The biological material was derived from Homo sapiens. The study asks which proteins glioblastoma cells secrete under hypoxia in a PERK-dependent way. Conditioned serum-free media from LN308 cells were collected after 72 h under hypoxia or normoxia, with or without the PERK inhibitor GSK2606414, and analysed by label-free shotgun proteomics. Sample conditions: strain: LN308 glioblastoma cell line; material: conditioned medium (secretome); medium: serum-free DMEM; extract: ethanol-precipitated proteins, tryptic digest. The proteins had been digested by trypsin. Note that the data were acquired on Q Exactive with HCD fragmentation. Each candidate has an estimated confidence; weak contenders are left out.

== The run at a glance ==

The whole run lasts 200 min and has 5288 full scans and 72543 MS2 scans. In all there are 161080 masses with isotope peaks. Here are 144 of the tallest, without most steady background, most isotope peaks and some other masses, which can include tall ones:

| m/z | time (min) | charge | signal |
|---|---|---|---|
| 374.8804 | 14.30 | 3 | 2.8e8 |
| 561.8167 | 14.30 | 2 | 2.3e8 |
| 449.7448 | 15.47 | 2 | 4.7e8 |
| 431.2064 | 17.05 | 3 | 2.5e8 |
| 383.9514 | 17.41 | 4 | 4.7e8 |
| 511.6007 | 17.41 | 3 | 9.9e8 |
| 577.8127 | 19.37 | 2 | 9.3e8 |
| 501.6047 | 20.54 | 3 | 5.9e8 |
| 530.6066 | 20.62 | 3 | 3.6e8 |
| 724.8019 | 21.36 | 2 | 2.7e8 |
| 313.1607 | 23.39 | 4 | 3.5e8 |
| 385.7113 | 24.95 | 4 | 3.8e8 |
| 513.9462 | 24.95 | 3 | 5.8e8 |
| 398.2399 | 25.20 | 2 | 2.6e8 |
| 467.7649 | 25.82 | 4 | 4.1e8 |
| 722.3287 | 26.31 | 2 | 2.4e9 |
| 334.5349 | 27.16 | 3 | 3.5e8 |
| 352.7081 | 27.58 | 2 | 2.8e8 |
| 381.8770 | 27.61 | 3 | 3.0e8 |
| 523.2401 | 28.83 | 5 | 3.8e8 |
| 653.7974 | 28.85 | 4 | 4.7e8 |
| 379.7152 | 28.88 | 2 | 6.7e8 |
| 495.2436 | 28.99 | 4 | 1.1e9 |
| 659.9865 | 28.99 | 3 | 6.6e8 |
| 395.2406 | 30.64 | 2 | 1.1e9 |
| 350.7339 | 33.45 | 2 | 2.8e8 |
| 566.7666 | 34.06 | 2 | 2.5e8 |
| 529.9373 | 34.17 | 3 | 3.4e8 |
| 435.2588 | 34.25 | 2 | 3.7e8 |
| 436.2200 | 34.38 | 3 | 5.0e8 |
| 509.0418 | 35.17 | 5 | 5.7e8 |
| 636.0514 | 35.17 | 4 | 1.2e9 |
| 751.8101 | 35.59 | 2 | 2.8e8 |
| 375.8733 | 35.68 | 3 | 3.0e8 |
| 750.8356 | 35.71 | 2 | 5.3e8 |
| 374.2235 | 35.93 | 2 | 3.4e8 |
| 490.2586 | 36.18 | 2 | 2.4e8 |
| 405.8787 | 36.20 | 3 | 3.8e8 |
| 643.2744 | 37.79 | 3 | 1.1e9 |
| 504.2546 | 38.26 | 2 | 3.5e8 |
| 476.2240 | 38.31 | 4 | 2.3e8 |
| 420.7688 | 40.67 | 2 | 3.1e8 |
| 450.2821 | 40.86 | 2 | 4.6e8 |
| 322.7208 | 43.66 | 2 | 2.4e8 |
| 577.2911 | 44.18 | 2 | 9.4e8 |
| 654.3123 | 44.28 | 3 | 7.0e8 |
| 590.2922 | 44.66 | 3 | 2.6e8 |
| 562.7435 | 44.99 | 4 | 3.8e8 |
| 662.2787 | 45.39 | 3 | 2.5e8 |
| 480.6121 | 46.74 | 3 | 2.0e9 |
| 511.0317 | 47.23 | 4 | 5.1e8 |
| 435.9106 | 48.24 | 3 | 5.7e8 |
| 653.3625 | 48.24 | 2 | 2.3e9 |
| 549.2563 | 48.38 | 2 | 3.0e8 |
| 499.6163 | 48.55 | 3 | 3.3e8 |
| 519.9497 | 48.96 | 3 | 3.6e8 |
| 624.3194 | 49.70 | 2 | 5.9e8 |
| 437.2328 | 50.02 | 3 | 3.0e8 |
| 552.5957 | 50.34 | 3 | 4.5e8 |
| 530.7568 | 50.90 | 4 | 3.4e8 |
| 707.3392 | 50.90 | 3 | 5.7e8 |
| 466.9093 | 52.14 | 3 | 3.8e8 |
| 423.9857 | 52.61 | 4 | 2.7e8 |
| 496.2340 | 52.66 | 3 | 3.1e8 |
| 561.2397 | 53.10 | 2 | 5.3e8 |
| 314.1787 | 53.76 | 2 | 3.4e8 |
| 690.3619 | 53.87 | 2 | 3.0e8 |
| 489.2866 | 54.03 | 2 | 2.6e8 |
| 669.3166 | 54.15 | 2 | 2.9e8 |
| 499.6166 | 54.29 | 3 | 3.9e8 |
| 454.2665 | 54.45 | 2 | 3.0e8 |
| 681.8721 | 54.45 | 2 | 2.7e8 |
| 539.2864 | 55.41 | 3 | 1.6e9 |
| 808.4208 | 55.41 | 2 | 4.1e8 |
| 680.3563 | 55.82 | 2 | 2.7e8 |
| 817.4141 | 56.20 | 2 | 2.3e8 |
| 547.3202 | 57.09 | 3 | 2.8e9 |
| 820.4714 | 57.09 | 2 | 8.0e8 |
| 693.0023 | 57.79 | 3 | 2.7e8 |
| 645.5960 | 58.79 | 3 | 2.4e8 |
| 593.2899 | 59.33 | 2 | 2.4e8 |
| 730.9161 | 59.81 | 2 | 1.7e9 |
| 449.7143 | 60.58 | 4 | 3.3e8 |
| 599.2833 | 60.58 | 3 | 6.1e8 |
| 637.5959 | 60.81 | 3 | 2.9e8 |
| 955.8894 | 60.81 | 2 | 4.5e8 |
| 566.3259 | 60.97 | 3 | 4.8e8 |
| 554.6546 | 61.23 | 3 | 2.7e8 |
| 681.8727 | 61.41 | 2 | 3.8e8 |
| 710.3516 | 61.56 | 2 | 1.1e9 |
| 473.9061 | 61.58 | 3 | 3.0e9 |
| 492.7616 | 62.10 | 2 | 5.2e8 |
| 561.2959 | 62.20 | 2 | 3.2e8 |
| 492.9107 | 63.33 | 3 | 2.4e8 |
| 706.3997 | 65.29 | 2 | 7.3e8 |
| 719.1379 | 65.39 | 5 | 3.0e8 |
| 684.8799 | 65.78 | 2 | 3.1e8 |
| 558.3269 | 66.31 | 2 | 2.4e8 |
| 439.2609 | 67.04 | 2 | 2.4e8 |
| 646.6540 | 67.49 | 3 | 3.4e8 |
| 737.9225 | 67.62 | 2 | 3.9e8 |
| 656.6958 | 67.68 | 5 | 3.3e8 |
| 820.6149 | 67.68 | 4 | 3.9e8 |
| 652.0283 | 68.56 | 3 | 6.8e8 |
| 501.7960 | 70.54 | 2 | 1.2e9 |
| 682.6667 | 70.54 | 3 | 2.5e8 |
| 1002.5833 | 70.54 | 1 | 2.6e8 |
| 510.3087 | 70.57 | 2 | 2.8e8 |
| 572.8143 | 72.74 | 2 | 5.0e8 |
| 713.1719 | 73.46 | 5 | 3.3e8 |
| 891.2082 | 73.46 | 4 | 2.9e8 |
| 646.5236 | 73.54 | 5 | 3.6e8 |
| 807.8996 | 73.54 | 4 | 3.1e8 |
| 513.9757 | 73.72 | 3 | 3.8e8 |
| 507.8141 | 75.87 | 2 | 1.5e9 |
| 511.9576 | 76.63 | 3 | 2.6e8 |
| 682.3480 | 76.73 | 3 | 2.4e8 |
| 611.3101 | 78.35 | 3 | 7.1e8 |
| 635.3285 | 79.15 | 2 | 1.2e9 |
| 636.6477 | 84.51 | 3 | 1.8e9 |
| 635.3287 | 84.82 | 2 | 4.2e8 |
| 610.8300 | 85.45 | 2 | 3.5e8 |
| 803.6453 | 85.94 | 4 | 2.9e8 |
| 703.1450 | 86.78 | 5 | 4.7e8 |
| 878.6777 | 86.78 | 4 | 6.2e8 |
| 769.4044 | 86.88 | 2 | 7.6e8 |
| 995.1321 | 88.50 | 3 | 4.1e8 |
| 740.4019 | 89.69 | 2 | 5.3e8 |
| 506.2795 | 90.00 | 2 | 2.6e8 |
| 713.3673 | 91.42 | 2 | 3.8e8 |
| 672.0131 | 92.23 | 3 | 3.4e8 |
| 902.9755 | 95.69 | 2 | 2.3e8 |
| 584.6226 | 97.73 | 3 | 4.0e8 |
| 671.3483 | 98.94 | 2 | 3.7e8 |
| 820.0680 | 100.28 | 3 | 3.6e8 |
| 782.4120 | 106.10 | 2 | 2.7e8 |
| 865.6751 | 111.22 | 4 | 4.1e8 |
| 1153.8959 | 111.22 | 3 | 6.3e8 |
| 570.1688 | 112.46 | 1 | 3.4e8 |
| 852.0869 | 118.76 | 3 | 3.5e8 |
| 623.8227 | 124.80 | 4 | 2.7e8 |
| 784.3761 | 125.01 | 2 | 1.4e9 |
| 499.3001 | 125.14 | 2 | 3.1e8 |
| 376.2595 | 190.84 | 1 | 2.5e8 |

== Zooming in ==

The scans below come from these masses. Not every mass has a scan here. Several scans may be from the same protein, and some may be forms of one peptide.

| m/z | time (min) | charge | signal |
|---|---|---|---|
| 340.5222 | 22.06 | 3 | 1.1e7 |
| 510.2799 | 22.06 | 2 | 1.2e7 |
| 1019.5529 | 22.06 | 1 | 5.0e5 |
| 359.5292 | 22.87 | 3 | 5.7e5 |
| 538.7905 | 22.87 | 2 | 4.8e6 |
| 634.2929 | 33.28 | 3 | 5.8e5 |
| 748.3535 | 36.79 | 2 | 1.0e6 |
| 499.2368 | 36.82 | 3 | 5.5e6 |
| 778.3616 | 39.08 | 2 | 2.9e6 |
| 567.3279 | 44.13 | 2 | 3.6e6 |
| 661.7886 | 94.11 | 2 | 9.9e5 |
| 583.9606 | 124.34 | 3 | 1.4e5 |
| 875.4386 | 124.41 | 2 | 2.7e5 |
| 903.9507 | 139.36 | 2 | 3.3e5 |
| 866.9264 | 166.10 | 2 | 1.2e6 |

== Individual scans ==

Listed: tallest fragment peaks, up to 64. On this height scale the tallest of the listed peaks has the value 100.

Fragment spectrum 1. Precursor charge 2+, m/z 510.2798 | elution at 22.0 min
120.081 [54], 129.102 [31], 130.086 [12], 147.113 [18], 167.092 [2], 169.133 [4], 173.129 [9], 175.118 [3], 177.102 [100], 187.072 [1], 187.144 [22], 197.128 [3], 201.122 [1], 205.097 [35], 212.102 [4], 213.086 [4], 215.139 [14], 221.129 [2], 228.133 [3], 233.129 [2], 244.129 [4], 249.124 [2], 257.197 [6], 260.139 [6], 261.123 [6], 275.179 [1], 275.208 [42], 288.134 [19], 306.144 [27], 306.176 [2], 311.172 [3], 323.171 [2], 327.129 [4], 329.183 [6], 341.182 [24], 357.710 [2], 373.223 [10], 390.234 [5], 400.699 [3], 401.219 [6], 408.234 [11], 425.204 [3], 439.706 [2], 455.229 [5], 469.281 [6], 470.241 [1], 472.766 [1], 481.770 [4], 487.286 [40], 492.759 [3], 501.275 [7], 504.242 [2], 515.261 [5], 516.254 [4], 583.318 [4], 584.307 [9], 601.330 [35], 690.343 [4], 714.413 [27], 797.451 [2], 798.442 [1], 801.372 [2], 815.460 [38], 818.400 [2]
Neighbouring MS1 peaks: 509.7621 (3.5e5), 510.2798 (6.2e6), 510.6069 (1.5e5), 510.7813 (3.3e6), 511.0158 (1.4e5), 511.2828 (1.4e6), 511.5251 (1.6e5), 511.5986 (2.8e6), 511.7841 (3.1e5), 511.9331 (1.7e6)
ID: GFTLNPDKK
ID confidence: secure
From: Matrilin-2 (MATN2, O00339)
Matched peaks:
120.081 [54] [Imm-F], 129.102 [31] [y1-18], 130.086 [12] [y1-17], 147.113 [18] [y1], 167.092 [2] [?], 169.133 [4] [?], 173.129 [9] [?], 175.118 [3] [?], 177.102 [100] [a2], 187.072 [1] [?], 187.144 [22] [internal-TL-28], 197.128 [3] [internal-TL-18], 201.122 [1] [?], 205.097 [35] [b2], 212.102 [4] [internal-NP], 213.086 [4] [internal-PD], 215.139 [14] [internal-TL], 221.129 [2] [internal-FT-28], 228.133 [3] [internal-LN], 233.129 [2] [?], 244.129 [4] [internal-DK], 249.124 [2] [internal-FT], 257.197 [6] [y2-18], 260.139 [6] [?], 261.123 [6] [?], 275.179 [1] [?], 275.208 [42] [y2], 288.134 [19] [b3-18], 306.144 [27] [b3], 306.176 [2] [?], 311.172 [3] [?], 323.171 [2] [?], 327.129 [4] [internal-NPD], 329.183 [6] [?], 341.182 [24] [internal-PDK], 357.710 [2] [y6^2], 373.223 [10] [?], 390.234 [5] [y3], 400.699 [3] [?], 401.219 [6] [b4-18], 408.234 [11] [y7^2], 425.204 [3] [?], 439.706 [2] [?], 455.229 [5] [?], 469.281 [6] [y4-18], 470.241 [1] [?], 472.766 [1] [y8-18^2], 481.770 [4] [y8^2], 487.286 [40] [y4], 492.759 [3] [?], 501.275 [7] [prec-18^2], 504.242 [2] [?], 515.261 [5] [b5-18], 516.254 [4] [?], 583.318 [4] [y5-18], 584.307 [9] [y5-17], 601.330 [35] [y5], 690.343 [4] [?], 714.413 [27] [y6], 797.451 [2] [y7-18], 798.442 [1] [?], 801.372 [2] [?], 815.460 [38] [y7], 818.400 [2] [?]
Probably co-isolated: SLQSVAEER (2+, m/z 509.76): y1 (175.118); b2 (201.122); b3 (329.183); y4 (504.242); y6 (690.343); y7 (818.400)

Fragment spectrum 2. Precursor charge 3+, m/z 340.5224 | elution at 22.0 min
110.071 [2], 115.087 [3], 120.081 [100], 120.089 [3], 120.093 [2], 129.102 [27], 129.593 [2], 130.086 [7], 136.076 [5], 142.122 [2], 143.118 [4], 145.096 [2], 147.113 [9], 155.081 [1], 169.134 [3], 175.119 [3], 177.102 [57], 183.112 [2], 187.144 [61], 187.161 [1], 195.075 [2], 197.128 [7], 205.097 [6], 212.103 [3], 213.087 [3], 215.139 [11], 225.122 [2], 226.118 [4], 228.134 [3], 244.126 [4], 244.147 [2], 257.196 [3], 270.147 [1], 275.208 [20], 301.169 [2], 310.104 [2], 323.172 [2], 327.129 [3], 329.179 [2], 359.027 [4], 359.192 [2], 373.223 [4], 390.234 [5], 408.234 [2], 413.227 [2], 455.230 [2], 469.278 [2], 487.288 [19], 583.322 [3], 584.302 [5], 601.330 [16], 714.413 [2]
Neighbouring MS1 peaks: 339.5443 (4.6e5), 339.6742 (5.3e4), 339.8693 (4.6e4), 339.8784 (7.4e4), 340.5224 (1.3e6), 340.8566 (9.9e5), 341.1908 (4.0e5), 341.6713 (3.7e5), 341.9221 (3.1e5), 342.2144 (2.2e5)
The same neutral mass as scan 1, at another charge and at about the same time. The peaks in common include scan 1's b2, y1, y2, y3, y4, y5, y6 and y7^2.
ID: GFTLNPDKK
ID confidence: secure
From: Matrilin-2 (MATN2, O00339)
Matched peaks:
110.071 [2] [?], 115.087 [3] [?], 120.081 [100] [Imm-F], 120.089 [3] [?], 120.093 [2] [?], 129.102 [27] [y1-18], 129.593 [2] [y2-17^2], 130.086 [7] [y1-17], 136.076 [5] [?], 142.122 [2] [?], 143.118 [4] [?], 145.096 [2] [?], 147.113 [9] [y1], 155.081 [1] [?], 169.134 [3] [?], 175.119 [3] [?], 177.102 [57] [a2], 183.112 [2] [?], 187.144 [61] [internal-TL-28], 187.161 [1] [?], 195.075 [2] [?], 197.128 [7] [internal-TL-18], 205.097 [6] [b2], 212.103 [3] [internal-NP], 213.087 [3] [internal-PD], 215.139 [11] [internal-TL], 225.122 [2] [?], 226.118 [4] [?], 228.134 [3] [internal-LN], 244.126 [4] [?], 244.147 [2] [y4^2], 257.196 [3] [y2-18], 270.147 [1] [?], 275.208 [20] [y2], 301.169 [2] [y5^2], 310.104 [2] [?], 323.172 [2] [?], 327.129 [3] [internal-NPD], 329.179 [2] [internal-TLN], 359.027 [4] [?], 359.192 [2] [?], 373.223 [4] [?], 390.234 [5] [y3], 408.234 [2] [y7^2], 413.227 [2] [?], 455.230 [2] [?], 469.278 [2] [y4-18], 487.288 [19] [y4], 583.322 [3] [y5-18], 584.302 [5] [y5-17], 601.330 [16] [y5], 714.413 [2] [y6]

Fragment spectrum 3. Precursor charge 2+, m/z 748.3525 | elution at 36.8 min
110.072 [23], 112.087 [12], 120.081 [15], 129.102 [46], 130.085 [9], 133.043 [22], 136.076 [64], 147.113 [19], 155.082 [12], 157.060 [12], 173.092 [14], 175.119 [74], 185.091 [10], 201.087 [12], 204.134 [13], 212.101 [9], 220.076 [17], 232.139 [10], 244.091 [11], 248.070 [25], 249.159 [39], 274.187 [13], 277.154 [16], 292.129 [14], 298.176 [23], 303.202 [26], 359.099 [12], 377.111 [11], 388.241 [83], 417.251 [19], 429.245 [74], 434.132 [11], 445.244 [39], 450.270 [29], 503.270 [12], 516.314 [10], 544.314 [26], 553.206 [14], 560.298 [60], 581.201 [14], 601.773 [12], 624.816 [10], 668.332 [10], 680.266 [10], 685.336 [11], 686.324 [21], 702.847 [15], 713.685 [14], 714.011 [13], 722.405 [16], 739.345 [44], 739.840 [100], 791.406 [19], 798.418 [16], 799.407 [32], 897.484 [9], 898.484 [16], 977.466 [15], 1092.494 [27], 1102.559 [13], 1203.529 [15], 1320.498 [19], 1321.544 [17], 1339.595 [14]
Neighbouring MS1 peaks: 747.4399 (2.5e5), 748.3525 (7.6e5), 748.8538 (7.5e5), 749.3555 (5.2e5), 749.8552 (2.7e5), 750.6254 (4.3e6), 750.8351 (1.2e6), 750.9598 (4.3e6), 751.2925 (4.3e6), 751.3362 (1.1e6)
ID: C(cam)SEGFVLAEDGRR
ID confidence: secure
From: Matrilin-2 (MATN2, O00339)
Matched peaks:
110.072 [23] [?], 112.087 [12] [Imm-R-17], 120.081 [15] [Imm-F], 129.102 [46] [?], 130.085 [9] [?], 133.043 [22] [a1], 136.076 [64] [?], 147.113 [19] [?], 155.082 [12] [?], 157.060 [12] [?], 173.092 [14] [internal-AE-28], 175.119 [74] [y1], 185.091 [10] [?], 201.087 [12] [internal-AE], 204.134 [13] [?], 212.101 [9] [?], 220.076 [17] [a2], 232.139 [10] [?], 244.091 [11] [?], 248.070 [25] [b2], 249.159 [39] [?], 274.187 [13] [?], 277.154 [16] [?], 292.129 [14] [?], 298.176 [23] [?], 303.202 [26] [?], 359.099 [12] [b3-18], 377.111 [11] [b3], 388.241 [83] [y3], 417.251 [19] [internal-GFVL], 429.245 [74] [?], 434.132 [11] [b4], 445.244 [39] [?], 450.270 [29] [?], 503.270 [12] [y4], 516.314 [10] [?], 544.314 [26] [?], 553.206 [14] [a5], 560.298 [60] [y10^2], 581.201 [14] [b5], 601.773 [12] [?], 624.816 [10] [y11^2], 668.332 [10] [y12^2], 680.266 [10] [b6], 685.336 [11] [y6-18], 686.324 [21] [y6-17], 702.847 [15] [?], 713.685 [14] [?], 714.011 [13] [?], 722.405 [16] [?], 739.345 [44] [prec-18^2], 739.840 [100] [prec-17^2], 791.406 [19] [?], 798.418 [16] [y7-18], 799.407 [32] [y7-17], 897.484 [9] [y8-18], 898.484 [16] [?], 977.466 [15] [?], 1092.494 [27] [?], 1102.559 [13] [y10-17], 1203.529 [15] [?], 1320.498 [19] [?], 1321.544 [17] [?], 1339.595 [14] [?]

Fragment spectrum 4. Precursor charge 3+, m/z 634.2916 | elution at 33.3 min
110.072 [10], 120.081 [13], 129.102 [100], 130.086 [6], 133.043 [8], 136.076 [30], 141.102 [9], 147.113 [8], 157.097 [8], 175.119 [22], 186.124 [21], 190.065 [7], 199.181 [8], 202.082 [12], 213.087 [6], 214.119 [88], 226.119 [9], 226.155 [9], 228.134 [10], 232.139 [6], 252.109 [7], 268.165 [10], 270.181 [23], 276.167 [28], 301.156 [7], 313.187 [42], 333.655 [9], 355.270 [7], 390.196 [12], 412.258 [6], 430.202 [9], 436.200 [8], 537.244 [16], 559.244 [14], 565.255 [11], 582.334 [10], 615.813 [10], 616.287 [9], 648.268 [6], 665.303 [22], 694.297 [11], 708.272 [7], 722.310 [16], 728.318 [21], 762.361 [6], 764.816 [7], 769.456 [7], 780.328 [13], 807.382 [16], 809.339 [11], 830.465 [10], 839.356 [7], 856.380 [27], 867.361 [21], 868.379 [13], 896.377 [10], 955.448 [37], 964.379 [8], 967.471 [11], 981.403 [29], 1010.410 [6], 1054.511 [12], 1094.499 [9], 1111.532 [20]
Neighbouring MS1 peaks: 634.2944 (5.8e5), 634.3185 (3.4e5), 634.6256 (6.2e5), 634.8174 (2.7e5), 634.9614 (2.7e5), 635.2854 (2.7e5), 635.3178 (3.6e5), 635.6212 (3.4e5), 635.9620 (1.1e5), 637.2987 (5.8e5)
ID: (cam)-C(cam)KQGYILNSDQTTC(cam)R
ID confidence: uncertain
Alternatives: C(cam)K(cam)QGYILNSDQTTC(cam)R, outside chance
The fragments leave the site open.
From: Matrilin-2 (MATN2, O00339), if the peptide is right
Matched peaks (first sequence):
110.072 [10] [?], 120.081 [13] [?], 129.102 [100] [?], 130.086 [6] [?], 133.043 [8] [Imm-C(cam)], 136.076 [30] [Imm-Y], 141.102 [9] [?], 147.113 [8] [?], 157.097 [8] [?], 175.119 [22] [y1], 186.124 [21] [?], 190.065 [7] [a1], 199.181 [8] [?], 202.082 [12] [?], 213.087 [6] [?], 214.119 [88] [?], 226.119 [9] [?], 226.155 [9] [?], 228.134 [10] [?], 232.139 [6] [?], 252.109 [7] [?], 268.165 [10] [?], 270.181 [23] [?], 276.167 [28] [?], 301.156 [7] [?], 313.187 [42] [?], 333.655 [9] [?], 355.270 [7] [?], 390.196 [12] [?], 412.258 [6] [?], 430.202 [9] [?], 436.200 [8] [y3], 537.244 [16] [y4], 559.244 [14] [?], 565.255 [11] [?], 582.334 [10] [?], 615.813 [10] [?], 616.287 [9] [?], 648.268 [6] [?], 665.303 [22] [y5], 694.297 [11] [b5], 708.272 [7] [?], 722.310 [16] [?], 728.318 [21] [?], 762.361 [6] [?], 764.816 [7] [?], 769.456 [7] [?], 780.328 [13] [y6], 807.382 [16] [b6], 809.339 [11] [?], 830.465 [10] [?], 839.356 [7] [?], 856.380 [27] [?], 867.361 [21] [y7], 868.379 [13] [?], 896.377 [10] [?], 955.448 [37] [?], 964.379 [8] [y8-17], 967.471 [11] [?], 981.403 [29] [y8], 1010.410 [6] [?], 1054.511 [12] [?], 1094.499 [9] [y9], 1111.532 [20] [?]

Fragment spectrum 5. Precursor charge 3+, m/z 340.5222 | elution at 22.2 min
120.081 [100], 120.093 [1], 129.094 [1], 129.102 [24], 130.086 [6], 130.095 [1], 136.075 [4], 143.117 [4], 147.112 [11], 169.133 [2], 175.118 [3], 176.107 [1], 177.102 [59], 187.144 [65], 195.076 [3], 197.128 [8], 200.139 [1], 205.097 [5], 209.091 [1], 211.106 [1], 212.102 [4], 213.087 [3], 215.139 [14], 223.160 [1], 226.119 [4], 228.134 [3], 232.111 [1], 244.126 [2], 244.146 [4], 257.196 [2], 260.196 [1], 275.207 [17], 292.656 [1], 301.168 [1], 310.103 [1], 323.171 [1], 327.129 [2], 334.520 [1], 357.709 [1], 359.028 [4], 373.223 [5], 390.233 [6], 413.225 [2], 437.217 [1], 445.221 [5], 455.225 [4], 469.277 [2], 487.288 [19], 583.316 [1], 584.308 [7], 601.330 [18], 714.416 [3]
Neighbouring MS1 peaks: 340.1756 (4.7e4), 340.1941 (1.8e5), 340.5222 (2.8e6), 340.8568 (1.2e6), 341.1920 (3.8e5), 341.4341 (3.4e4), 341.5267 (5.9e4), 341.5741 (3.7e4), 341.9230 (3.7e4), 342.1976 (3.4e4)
Same neutral mass as scan 1, at another charge and at about the same time. Recurring here: scan 1's b2, y1, y2, y3, y4, y5, y6 and y6^2.
ID: GFTLNPDKK
ID confidence: secure
From: Matrilin-2 (MATN2, O00339)
Matched peaks:
120.081 [100] [Imm-F], 120.093 [1] [?], 129.094 [1] [?], 129.102 [24] [y1-18], 130.086 [6] [y1-17], 130.095 [1] [?], 136.075 [4] [?], 143.117 [4] [?], 147.112 [11] [y1], 169.133 [2] [?], 175.118 [3] [?], 176.107 [1] [?], 177.102 [59] [a2], 187.144 [65] [internal-TL-28], 195.076 [3] [?], 197.128 [8] [internal-TL-18], 200.139 [1] [internal-LN-28], 205.097 [5] [b2], 209.091 [1] [?], 211.106 [1] [?], 212.102 [4] [internal-NP], 213.087 [3] [internal-PD], 215.139 [14] [internal-TL], 223.160 [1] [?], 226.119 [4] [?], 228.134 [3] [internal-LN], 232.111 [1] [?], 244.126 [2] [?], 244.146 [4] [y4^2], 257.196 [2] [y2-18], 260.196 [1] [?], 275.207 [17] [y2], 292.656 [1] [y5-17^2], 301.168 [1] [y5^2], 310.103 [1] [?], 323.171 [1] [?], 327.129 [2] [internal-NPD], 334.520 [1] [prec-18^3], 357.709 [1] [y6^2], 359.028 [4] [?], 373.223 [5] [?], 390.233 [6] [y3], 413.225 [2] [?], 437.217 [1] [?], 445.221 [5] [?], 455.225 [4] [internal-NPDK], 469.277 [2] [y4-18], 487.288 [19] [y4], 583.316 [1] [y5-18], 584.308 [7] [y5-17], 601.330 [18] [y5], 714.416 [3] [y6]

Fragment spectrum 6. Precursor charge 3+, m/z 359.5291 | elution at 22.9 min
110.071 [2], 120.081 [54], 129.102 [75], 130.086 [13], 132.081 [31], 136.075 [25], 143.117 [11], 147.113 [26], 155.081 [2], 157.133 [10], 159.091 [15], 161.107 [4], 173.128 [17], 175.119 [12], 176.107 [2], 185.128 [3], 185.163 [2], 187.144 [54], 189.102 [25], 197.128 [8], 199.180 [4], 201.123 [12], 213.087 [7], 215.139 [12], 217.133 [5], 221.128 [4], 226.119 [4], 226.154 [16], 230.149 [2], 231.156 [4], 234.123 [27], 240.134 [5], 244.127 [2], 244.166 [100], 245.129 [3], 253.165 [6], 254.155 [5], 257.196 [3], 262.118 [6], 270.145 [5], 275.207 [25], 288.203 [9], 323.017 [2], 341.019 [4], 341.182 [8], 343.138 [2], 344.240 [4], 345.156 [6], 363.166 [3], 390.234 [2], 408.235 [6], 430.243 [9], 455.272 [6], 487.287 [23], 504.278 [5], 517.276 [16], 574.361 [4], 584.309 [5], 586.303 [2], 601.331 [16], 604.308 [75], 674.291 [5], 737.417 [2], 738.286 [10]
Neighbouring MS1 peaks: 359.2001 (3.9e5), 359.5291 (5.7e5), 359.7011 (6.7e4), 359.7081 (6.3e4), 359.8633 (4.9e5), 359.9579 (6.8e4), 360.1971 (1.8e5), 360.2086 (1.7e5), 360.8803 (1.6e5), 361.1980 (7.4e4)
Compared with scan 2, this peptide measures about 57.02 Da heavier. Recurring here: scan 2's y1, y2, y3, y4, y5 and y7^2. Moved by the same mass: that scan's b2 to 262.118.
ID: (cam)-GFTLNPDKK
ID confidence: favoured
From: Matrilin-2 (MATN2, O00339), if the peptide is right
Matched peaks:
110.071 [2] [?], 120.081 [54] [Imm-F], 129.102 [75] [y1-18], 130.086 [13] [y1-17], 132.081 [31] [?], 136.075 [25] [?], 143.117 [11] [?], 147.113 [26] [y1], 155.081 [2] [?], 157.133 [10] [?], 159.091 [15] [?], 161.107 [4] [?], 173.128 [17] [?], 175.119 [12] [?], 176.107 [2] [?], 185.128 [3] [?], 185.163 [2] [?], 187.144 [54] [?], 189.102 [25] [?], 197.128 [8] [?], 199.180 [4] [?], 201.123 [12] [?], 213.087 [7] [?], 215.139 [12] [?], 217.133 [5] [?], 221.128 [4] [?], 226.119 [4] [?], 226.154 [16] [?], 230.149 [2] [?], 231.156 [4] [?], 234.123 [27] [a2], 240.134 [5] [?], 244.127 [2] [?], 244.166 [100] [?], 245.129 [3] [?], 253.165 [6] [?], 254.155 [5] [?], 257.196 [3] [y2-18], 262.118 [6] [b2], 270.145 [5] [?], 275.207 [25] [y2], 288.203 [9] [?], 323.017 [2] [?], 341.019 [4] [?], 341.182 [8] [internal-PDK], 343.138 [2] [?], 344.240 [4] [?], 345.156 [6] [b3-18], 363.166 [3] [b3], 390.234 [2] [y3], 408.235 [6] [y7^2], 430.243 [9] [?], 455.272 [6] [?], 487.287 [23] [y4], 504.278 [5] [?], 517.276 [16] [?], 574.361 [4] [?], 584.309 [5] [y5-17], 586.303 [2] [?], 601.331 [16] [y5], 604.308 [75] [?], 674.291 [5] [?], 737.417 [2] [?], 738.286 [10] [?]

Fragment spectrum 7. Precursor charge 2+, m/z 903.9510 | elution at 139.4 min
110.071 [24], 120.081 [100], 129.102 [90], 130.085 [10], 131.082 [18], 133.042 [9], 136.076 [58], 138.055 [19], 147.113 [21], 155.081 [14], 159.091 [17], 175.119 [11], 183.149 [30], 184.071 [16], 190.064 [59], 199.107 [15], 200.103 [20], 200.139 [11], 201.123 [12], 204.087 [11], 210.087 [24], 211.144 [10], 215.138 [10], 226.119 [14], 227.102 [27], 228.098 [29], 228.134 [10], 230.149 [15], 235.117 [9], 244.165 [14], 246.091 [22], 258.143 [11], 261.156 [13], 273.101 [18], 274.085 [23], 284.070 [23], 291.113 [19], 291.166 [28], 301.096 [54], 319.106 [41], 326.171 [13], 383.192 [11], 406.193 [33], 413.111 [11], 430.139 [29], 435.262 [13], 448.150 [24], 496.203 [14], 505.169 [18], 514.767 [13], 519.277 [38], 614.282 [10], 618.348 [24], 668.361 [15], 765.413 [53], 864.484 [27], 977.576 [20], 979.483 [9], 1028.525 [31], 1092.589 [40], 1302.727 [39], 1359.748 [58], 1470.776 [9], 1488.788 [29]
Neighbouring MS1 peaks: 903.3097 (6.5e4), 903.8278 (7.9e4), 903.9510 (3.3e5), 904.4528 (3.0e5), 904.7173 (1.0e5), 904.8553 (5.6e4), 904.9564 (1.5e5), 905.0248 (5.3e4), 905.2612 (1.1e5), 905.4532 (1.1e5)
ID: (cam)-C(cam)TEGPIDLVFVIDGSK
ID confidence: favoured
From: Matrilin-2 (MATN2, O00339), if the peptide is right
Matched peaks:
110.071 [24] [?], 120.081 [100] [Imm-F], 129.102 [90] [y1-18], 130.085 [10] [y1-17], 131.082 [18] [?], 133.042 [9] [Imm-C(cam)], 136.076 [58] [?], 138.055 [19] [?], 147.113 [21] [y1], 155.081 [14] [internal-GP], 159.091 [17] [?], 175.119 [11] [?], 183.149 [30] [internal-PI-28], 184.071 [16] [?], 190.064 [59] [a1], 199.107 [15] [?], 200.103 [20] [?], 200.139 [11] [?], 201.123 [12] [?], 204.087 [11] [?], 210.087 [24] [?], 211.144 [10] [internal-PI], 215.138 [10] [?], 226.119 [14] [?], 227.102 [27] [?], 228.098 [29] [?], 228.134 [10] [?], 230.149 [15] [?], 235.117 [9] [?], 244.165 [14] [?], 246.091 [22] [?], 258.143 [11] [?], 261.156 [13] [?], 273.101 [18] [?], 274.085 [23] [?], 284.070 [23] [?], 291.113 [19] [a2], 291.166 [28] [y3], 301.096 [54] [b2-18], 319.106 [41] [b2], 326.171 [13] [internal-PID], 383.192 [11] [internal-GPID], 406.193 [33] [y4], 413.111 [11] [?], 430.139 [29] [b3-18], 435.262 [13] [?], 448.150 [24] [b3], 496.203 [14] [?], 505.169 [18] [b4], 514.767 [13] [?], 519.277 [38] [y5], 614.282 [10] [?], 618.348 [24] [y6], 668.361 [15] [?], 765.413 [53] [y7], 864.484 [27] [y8], 977.576 [20] [y9], 979.483 [9] [?], 1028.525 [31] [?], 1092.589 [40] [y10], 1302.727 [39] [y12], 1359.748 [58] [y13], 1470.776 [9] [y14-18], 1488.788 [29] [y14]

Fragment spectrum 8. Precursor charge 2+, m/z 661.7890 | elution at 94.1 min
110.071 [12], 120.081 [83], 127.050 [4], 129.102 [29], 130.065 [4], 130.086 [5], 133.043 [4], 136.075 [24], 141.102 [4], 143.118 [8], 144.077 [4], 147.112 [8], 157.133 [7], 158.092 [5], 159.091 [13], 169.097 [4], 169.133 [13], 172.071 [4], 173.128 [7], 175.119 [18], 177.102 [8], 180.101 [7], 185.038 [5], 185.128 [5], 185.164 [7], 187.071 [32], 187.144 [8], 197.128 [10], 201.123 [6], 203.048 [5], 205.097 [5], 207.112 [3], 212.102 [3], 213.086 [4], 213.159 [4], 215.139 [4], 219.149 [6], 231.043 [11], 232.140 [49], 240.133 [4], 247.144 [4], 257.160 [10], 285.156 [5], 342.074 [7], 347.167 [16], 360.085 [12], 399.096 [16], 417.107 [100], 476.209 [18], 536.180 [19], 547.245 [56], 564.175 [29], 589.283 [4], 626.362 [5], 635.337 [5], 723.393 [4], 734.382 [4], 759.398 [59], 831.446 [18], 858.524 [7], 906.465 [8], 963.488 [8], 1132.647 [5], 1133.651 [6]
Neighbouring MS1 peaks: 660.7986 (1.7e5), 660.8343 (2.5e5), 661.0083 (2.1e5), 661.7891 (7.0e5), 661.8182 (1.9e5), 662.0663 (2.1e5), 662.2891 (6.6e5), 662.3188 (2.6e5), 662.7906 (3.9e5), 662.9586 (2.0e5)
ID: C(pyrocam)SEGFVLAEDGR
ID confidence: favoured
From: Matrilin-2 (MATN2, O00339), if the peptide is right
Matched peaks:
110.071 [12] [?], 120.081 [83] [Imm-F], 127.050 [4] [?], 129.102 [29] [?], 130.065 [4] [?], 130.086 [5] [?], 133.043 [4] [?], 136.075 [24] [?], 141.102 [4] [?], 143.118 [8] [?], 144.077 [4] [?], 147.112 [8] [?], 157.133 [7] [internal-LA-28], 158.092 [5] [y1-17], 159.091 [13] [?], 169.097 [4] [?], 169.133 [13] [?], 172.071 [4] [?], 173.128 [7] [?], 175.119 [18] [y1], 177.102 [8] [internal-GF-28], 180.101 [7] [?], 185.038 [5] [?], 185.128 [5] [internal-LA], 185.164 [7] [internal-VL-28], 187.071 [32] [internal-EG], 187.144 [8] [?], 197.128 [10] [?], 201.123 [6] [?], 203.048 [5] [a2], 205.097 [5] [internal-GF], 207.112 [3] [?], 212.102 [3] [?], 213.086 [4] [?], 213.159 [4] [internal-VL], 215.139 [4] [?], 219.149 [6] [internal-FV-28], 231.043 [11] [b2], 232.140 [49] [y2], 240.133 [4] [?], 247.144 [4] [internal-FV], 257.160 [10] [?], 285.156 [5] [?], 342.074 [7] [b3-18], 347.167 [16] [y3], 360.085 [12] [b3], 399.096 [16] [b4-18], 417.107 [100] [b4], 476.209 [18] [y4], 536.180 [19] [a5], 547.245 [56] [y5], 564.175 [29] [b5], 589.283 [4] [?], 626.362 [5] [?], 635.337 [5] [?], 723.393 [4] [?], 734.382 [4] [?], 759.398 [59] [y7], 831.446 [18] [?], 858.524 [7] [?], 906.465 [8] [y8], 963.488 [8] [y9], 1132.647 [5] [?], 1133.651 [6] [?]

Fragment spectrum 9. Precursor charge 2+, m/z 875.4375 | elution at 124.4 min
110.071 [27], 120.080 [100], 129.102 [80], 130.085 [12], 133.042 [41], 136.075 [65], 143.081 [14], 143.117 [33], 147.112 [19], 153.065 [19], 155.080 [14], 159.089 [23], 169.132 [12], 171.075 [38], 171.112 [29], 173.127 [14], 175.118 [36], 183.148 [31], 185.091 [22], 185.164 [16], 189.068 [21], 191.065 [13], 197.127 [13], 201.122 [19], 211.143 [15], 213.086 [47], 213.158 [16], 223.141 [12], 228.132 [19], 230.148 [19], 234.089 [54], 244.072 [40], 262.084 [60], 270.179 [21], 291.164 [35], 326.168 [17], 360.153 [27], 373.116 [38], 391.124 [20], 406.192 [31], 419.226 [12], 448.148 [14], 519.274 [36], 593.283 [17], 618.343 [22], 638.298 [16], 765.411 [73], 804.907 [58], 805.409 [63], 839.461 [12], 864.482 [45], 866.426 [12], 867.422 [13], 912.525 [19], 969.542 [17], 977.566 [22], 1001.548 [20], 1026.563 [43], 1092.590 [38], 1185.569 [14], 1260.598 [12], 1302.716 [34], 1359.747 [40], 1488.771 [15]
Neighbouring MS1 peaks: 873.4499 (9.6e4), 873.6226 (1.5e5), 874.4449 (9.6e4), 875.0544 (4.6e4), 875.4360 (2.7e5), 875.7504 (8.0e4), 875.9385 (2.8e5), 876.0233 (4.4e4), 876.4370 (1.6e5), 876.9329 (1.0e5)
ID: C(cam)TEGPIDLVFVIDGSK
ID confidence: secure
From: Matrilin-2 (MATN2, O00339)
Matched peaks:
110.071 [27] [?], 120.080 [100] [Imm-F], 129.102 [80] [y1-18], 130.085 [12] [y1-17], 133.042 [41] [a1], 136.075 [65] [?], 143.081 [14] [?], 143.117 [33] [?], 147.112 [19] [y1], 153.065 [19] [?], 155.080 [14] [internal-GP], 159.089 [23] [?], 169.132 [12] [?], 171.075 [38] [?], 171.112 [29] [?], 173.127 [14] [?], 175.118 [36] [?], 183.148 [31] [internal-PI-28], 185.091 [22] [?], 185.164 [16] [internal-LV-28], 189.068 [21] [?], 191.065 [13] [?], 197.127 [13] [?], 201.122 [19] [?], 211.143 [15] [internal-PI], 213.086 [47] [?], 213.158 [16] [internal-LV], 223.141 [12] [?], 228.132 [19] [?], 230.148 [19] [?], 234.089 [54] [a2], 244.072 [40] [b2-18], 262.084 [60] [b2], 270.179 [21] [?], 291.164 [35] [y3], 326.168 [17] [internal-PID], 360.153 [27] [?], 373.116 [38] [b3-18], 391.124 [20] [b3], 406.192 [31] [y4], 419.226 [12] [?], 448.148 [14] [b4], 519.274 [36] [y5], 593.283 [17] [?], 618.343 [22] [y6], 638.298 [16] [?], 765.411 [73] [y7], 804.907 [58] [?], 805.409 [63] [?], 839.461 [12] [?], 864.482 [45] [y8], 866.426 [12] [prec-18^2], 867.422 [13] [?], 912.525 [19] [?], 969.542 [17] [?], 977.566 [22] [y9], 1001.548 [20] [?], 1026.563 [43] [?], 1092.590 [38] [y10], 1185.569 [14] [?], 1260.598 [12] [?], 1302.716 [34] [y12], 1359.747 [40] [y13], 1488.771 [15] [y14]

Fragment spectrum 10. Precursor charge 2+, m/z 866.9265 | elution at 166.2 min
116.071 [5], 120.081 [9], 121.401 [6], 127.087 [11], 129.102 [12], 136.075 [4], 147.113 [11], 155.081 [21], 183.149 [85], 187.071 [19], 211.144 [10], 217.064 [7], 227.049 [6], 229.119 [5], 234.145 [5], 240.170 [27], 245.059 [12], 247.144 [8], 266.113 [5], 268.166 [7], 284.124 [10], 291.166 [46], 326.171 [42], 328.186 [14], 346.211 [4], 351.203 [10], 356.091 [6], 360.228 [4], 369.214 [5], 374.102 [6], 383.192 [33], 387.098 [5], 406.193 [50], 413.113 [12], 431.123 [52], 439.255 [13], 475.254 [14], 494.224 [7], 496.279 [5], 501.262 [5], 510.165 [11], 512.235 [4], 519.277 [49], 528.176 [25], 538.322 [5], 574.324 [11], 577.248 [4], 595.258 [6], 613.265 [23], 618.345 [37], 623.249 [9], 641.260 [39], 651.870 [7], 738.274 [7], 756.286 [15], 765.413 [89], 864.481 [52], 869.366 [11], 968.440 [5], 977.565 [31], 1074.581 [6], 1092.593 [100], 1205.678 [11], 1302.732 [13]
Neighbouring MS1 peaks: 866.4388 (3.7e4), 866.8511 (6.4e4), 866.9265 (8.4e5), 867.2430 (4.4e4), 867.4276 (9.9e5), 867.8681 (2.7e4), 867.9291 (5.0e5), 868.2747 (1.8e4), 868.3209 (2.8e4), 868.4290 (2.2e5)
Against scan 9, the neutral mass is about 17.02 Da lighter. The peaks in common include scan 9's y4, y5, y6, y7, y8, y9, y10 and y12. Moved by the same mass: that scan's b2 to 245.059, b3 to 374.102, b4 to 431.123.
ID: C(pyrocam)TEGPIDLVFVIDGSK
ID confidence: favoured
From: Matrilin-2 (MATN2, O00339), if the peptide is right
Matched peaks:
116.071 [5] [?], 120.081 [9] [Imm-F], 121.401 [6] [?], 127.087 [11] [internal-GP-28], 129.102 [12] [y1-18], 136.075 [4] [?], 147.113 [11] [y1], 155.081 [21] [internal-GP], 183.149 [85] [internal-PI-28], 187.071 [19] [internal-EG], 211.144 [10] [internal-PI], 217.064 [7] [a2], 227.049 [6] [b2-18], 229.119 [5] [internal-ID], 234.145 [5] [y2], 240.170 [27] [?], 245.059 [12] [b2], 247.144 [8] [internal-VF], 266.113 [5] [internal-EGP-18], 268.166 [7] [internal-GPI], 284.124 [10] [internal-EGP], 291.166 [46] [y3], 326.171 [42] [internal-PID], 328.186 [14] [internal-DLV], 346.211 [4] [internal-VFV], 351.203 [10] [?], 356.091 [6] [b3-18], 360.228 [4] [internal-LVF], 369.214 [5] [?], 374.102 [6] [b3], 383.192 [33] [internal-GPID], 387.098 [5] [?], 406.193 [50] [y4], 413.113 [12] [b4-18], 431.123 [52] [b4], 439.255 [13] [internal-PIDL], 475.254 [14] [internal-DLVF], 494.224 [7] [?], 496.279 [5] [?], 501.262 [5] [y5-18], 510.165 [11] [b5-18], 512.235 [4] [?], 519.277 [49] [y5], 528.176 [25] [b5], 538.322 [5] [internal-PIDLV], 574.324 [11] [?], 577.248 [4] [?], 595.258 [6] [?], 613.265 [23] [a6], 618.345 [37] [y6], 623.249 [9] [b6-18], 641.260 [39] [b6], 651.870 [7] [y12^2], 738.274 [7] [b7-18], 756.286 [15] [b7], 765.413 [89] [y7], 864.481 [52] [y8], 869.366 [11] [b8], 968.440 [5] [b9], 977.565 [31] [y9], 1074.581 [6] [y10-18], 1092.593 [100] [y10], 1205.678 [11] [y11], 1302.732 [13] [y12]

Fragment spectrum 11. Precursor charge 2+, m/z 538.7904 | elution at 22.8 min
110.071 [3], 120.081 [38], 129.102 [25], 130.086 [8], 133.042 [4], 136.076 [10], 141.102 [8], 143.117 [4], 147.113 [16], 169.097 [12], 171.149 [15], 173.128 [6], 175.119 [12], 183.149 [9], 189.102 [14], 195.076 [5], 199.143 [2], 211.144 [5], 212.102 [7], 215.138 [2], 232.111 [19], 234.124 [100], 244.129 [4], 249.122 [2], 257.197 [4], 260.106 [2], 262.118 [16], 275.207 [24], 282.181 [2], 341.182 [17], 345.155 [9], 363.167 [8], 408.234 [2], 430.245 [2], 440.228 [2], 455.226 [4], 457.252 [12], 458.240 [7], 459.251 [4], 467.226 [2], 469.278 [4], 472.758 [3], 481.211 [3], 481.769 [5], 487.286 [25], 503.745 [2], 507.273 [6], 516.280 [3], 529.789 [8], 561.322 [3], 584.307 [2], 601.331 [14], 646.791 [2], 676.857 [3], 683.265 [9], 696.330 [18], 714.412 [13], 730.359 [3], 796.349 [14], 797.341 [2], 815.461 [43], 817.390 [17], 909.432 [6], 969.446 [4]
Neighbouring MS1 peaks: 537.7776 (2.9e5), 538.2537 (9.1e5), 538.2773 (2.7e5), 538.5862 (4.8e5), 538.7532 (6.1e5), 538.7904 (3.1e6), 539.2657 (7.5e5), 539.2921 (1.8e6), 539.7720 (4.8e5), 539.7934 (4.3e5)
Relative to scan 2, the neutral mass is about 57.02 Da heavier. Shared peaks include that scan's y1, y2, y4, y5, y6 and y7^2. Shifted by that mass: that scan's b2 to 262.118.
ID: (cam)-GFTLNPDKK
ID confidence: probable
From: Matrilin-2 (MATN2, O00339)
Matched peaks:
110.071 [3] [?], 120.081 [38] [Imm-F], 129.102 [25] [y1-18], 130.086 [8] [y1-17], 133.042 [4] [?], 136.076 [10] [?], 141.102 [8] [?], 143.117 [4] [?], 147.113 [16] [y1], 169.097 [12] [?], 171.149 [15] [?], 173.128 [6] [?], 175.119 [12] [?], 183.149 [9] [?], 189.102 [14] [?], 195.076 [5] [?], 199.143 [2] [?], 211.144 [5] [?], 212.102 [7] [internal-NP], 215.138 [2] [internal-TL], 232.111 [19] [?], 234.124 [100] [a2], 244.129 [4] [internal-DK], 249.122 [2] [internal-FT], 257.197 [4] [y2-18], 260.106 [2] [?], 262.118 [16] [b2], 275.207 [24] [y2], 282.181 [2] [?], 341.182 [17] [internal-PDK], 345.155 [9] [b3-18], 363.167 [8] [b3], 408.234 [2] [y7^2], 430.245 [2] [?], 440.228 [2] [?], 455.226 [4] [internal-NPDK], 457.252 [12] [?], 458.240 [7] [b4-18], 459.251 [4] [?], 467.226 [2] [?], 469.278 [4] [y4-18], 472.758 [3] [y8-18^2], 481.211 [3] [?], 481.769 [5] [y8^2], 487.286 [25] [y4], 503.745 [2] [?], 507.273 [6] [?], 516.280 [3] [?], 529.789 [8] [prec-18^2], 561.322 [3] [?], 584.307 [2] [y5-17], 601.331 [14] [y5], 646.791 [2] [?], 676.857 [3] [?], 683.265 [9] [?], 696.330 [18] [?], 714.412 [13] [y6], 730.359 [3] [?], 796.349 [14] [?], 797.341 [2] [?], 815.461 [43] [y7], 817.390 [17] [?], 909.432 [6] [?], 969.446 [4] [?]

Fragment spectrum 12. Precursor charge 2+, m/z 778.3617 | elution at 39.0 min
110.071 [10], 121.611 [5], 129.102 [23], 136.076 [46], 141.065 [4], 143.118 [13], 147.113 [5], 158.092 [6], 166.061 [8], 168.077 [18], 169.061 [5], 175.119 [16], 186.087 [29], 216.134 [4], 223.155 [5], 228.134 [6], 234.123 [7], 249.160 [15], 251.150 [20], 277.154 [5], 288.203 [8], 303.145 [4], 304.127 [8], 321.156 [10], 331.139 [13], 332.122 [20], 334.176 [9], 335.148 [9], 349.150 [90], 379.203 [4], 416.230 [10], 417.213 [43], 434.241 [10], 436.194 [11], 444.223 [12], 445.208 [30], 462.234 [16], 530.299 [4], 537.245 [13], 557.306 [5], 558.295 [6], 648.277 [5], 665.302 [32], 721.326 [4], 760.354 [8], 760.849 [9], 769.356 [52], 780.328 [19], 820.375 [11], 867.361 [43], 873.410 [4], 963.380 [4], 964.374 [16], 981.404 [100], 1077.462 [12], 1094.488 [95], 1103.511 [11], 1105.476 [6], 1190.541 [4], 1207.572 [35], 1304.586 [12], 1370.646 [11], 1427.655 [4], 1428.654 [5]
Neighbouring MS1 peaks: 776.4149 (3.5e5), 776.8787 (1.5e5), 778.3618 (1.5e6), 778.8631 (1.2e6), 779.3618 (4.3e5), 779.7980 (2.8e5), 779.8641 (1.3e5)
ID: QGYILNSDQTTC(cam)R
ID confidence: secure
From: Matrilin-2 (MATN2, O00339)
Matched peaks:
110.071 [10] [?], 121.611 [5] [?], 129.102 [23] [?], 136.076 [46] [Imm-Y], 141.065 [4] [?], 143.118 [13] [?], 147.113 [5] [?], 158.092 [6] [a2], 166.061 [8] [?], 168.077 [18] [b2-18], 169.061 [5] [b2-17], 175.119 [16] [y1], 186.087 [29] [b2], 216.134 [4] [?], 223.155 [5] [?], 228.134 [6] [internal-LN], 234.123 [7] [?], 249.160 [15] [internal-YI-28], 251.150 [20] [?], 277.154 [5] [internal-YI], 288.203 [8] [?], 303.145 [4] [?], 304.127 [8] [?], 321.156 [10] [a3], 331.139 [13] [b3-18], 332.122 [20] [b3-17], 334.176 [9] [internal-GYI], 335.148 [9] [y2], 349.150 [90] [b3], 379.203 [4] [?], 416.230 [10] [?], 417.213 [43] [?], 434.241 [10] [a4], 436.194 [11] [y3], 444.223 [12] [b4-18], 445.208 [30] [b4-17], 462.234 [16] [b4], 530.299 [4] [?], 537.245 [13] [y4], 557.306 [5] [b5-18], 558.295 [6] [b5-17], 648.277 [5] [y5-17], 665.302 [32] [y5], 721.326 [4] [?], 760.354 [8] [?], 760.849 [9] [?], 769.356 [52] [prec-18^2], 780.328 [19] [y6], 820.375 [11] [?], 867.361 [43] [y7], 873.410 [4] [b8-18], 963.380 [4] [?], 964.374 [16] [y8-17], 981.404 [100] [y8], 1077.462 [12] [y9-17], 1094.488 [95] [y9], 1103.511 [11] [?], 1105.476 [6] [?], 1190.541 [4] [y10-17], 1207.572 [35] [y10], 1304.586 [12] [?], 1370.646 [11] [y11], 1427.655 [4] [y12], 1428.654 [5] [y12+i]

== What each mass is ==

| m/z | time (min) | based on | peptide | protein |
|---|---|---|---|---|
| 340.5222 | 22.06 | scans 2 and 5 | GFTLNPDKK | MATN2 |
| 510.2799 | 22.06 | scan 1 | GFTLNPDKK | MATN2 |
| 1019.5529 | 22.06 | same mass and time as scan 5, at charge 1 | GFTLNPDKK | MATN2 |
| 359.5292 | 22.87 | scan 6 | (cam)-GFTLNPDKK (uncertain) | MATN2, if the peptide is right |
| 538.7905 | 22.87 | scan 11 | (cam)-GFTLNPDKK | MATN2 |
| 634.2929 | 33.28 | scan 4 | (cam)-C(cam)KQGYILNSDQTTC(cam)R (only a guess) | MATN2, if the peptide is right |
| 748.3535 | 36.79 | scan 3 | C(cam)SEGFVLAEDGRR | MATN2 |
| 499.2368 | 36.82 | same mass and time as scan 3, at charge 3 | C(cam)SEGFVLAEDGRR | MATN2 |
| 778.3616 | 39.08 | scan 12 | QGYILNSDQTTC(cam)R | MATN2 |
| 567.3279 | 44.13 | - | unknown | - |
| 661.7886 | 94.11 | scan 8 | C(pyrocam)SEGFVLAEDGR (uncertain) | MATN2, if the peptide is right |
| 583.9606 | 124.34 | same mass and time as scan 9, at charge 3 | C(cam)TEGPIDLVFVIDGSK | MATN2 |
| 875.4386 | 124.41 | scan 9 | C(cam)TEGPIDLVFVIDGSK | MATN2 |
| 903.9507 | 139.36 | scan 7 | (cam)-C(cam)TEGPIDLVFVIDGSK (uncertain) | MATN2, if the peptide is right |
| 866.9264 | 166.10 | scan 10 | C(pyrocam)TEGPIDLVFVIDGSK (uncertain) | MATN2, if the peptide is right |

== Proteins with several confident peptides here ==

- Scans 1, 2, 3, 5, 9, 11 and 12: 4 peptides of Matrilin-2 (MATN2, O00339). These scans cover residues 266-278, 390-398, 633-645 and 649-664 of its 956 residues. Scans 4, 6, 7, 8 and 10 may belong here too.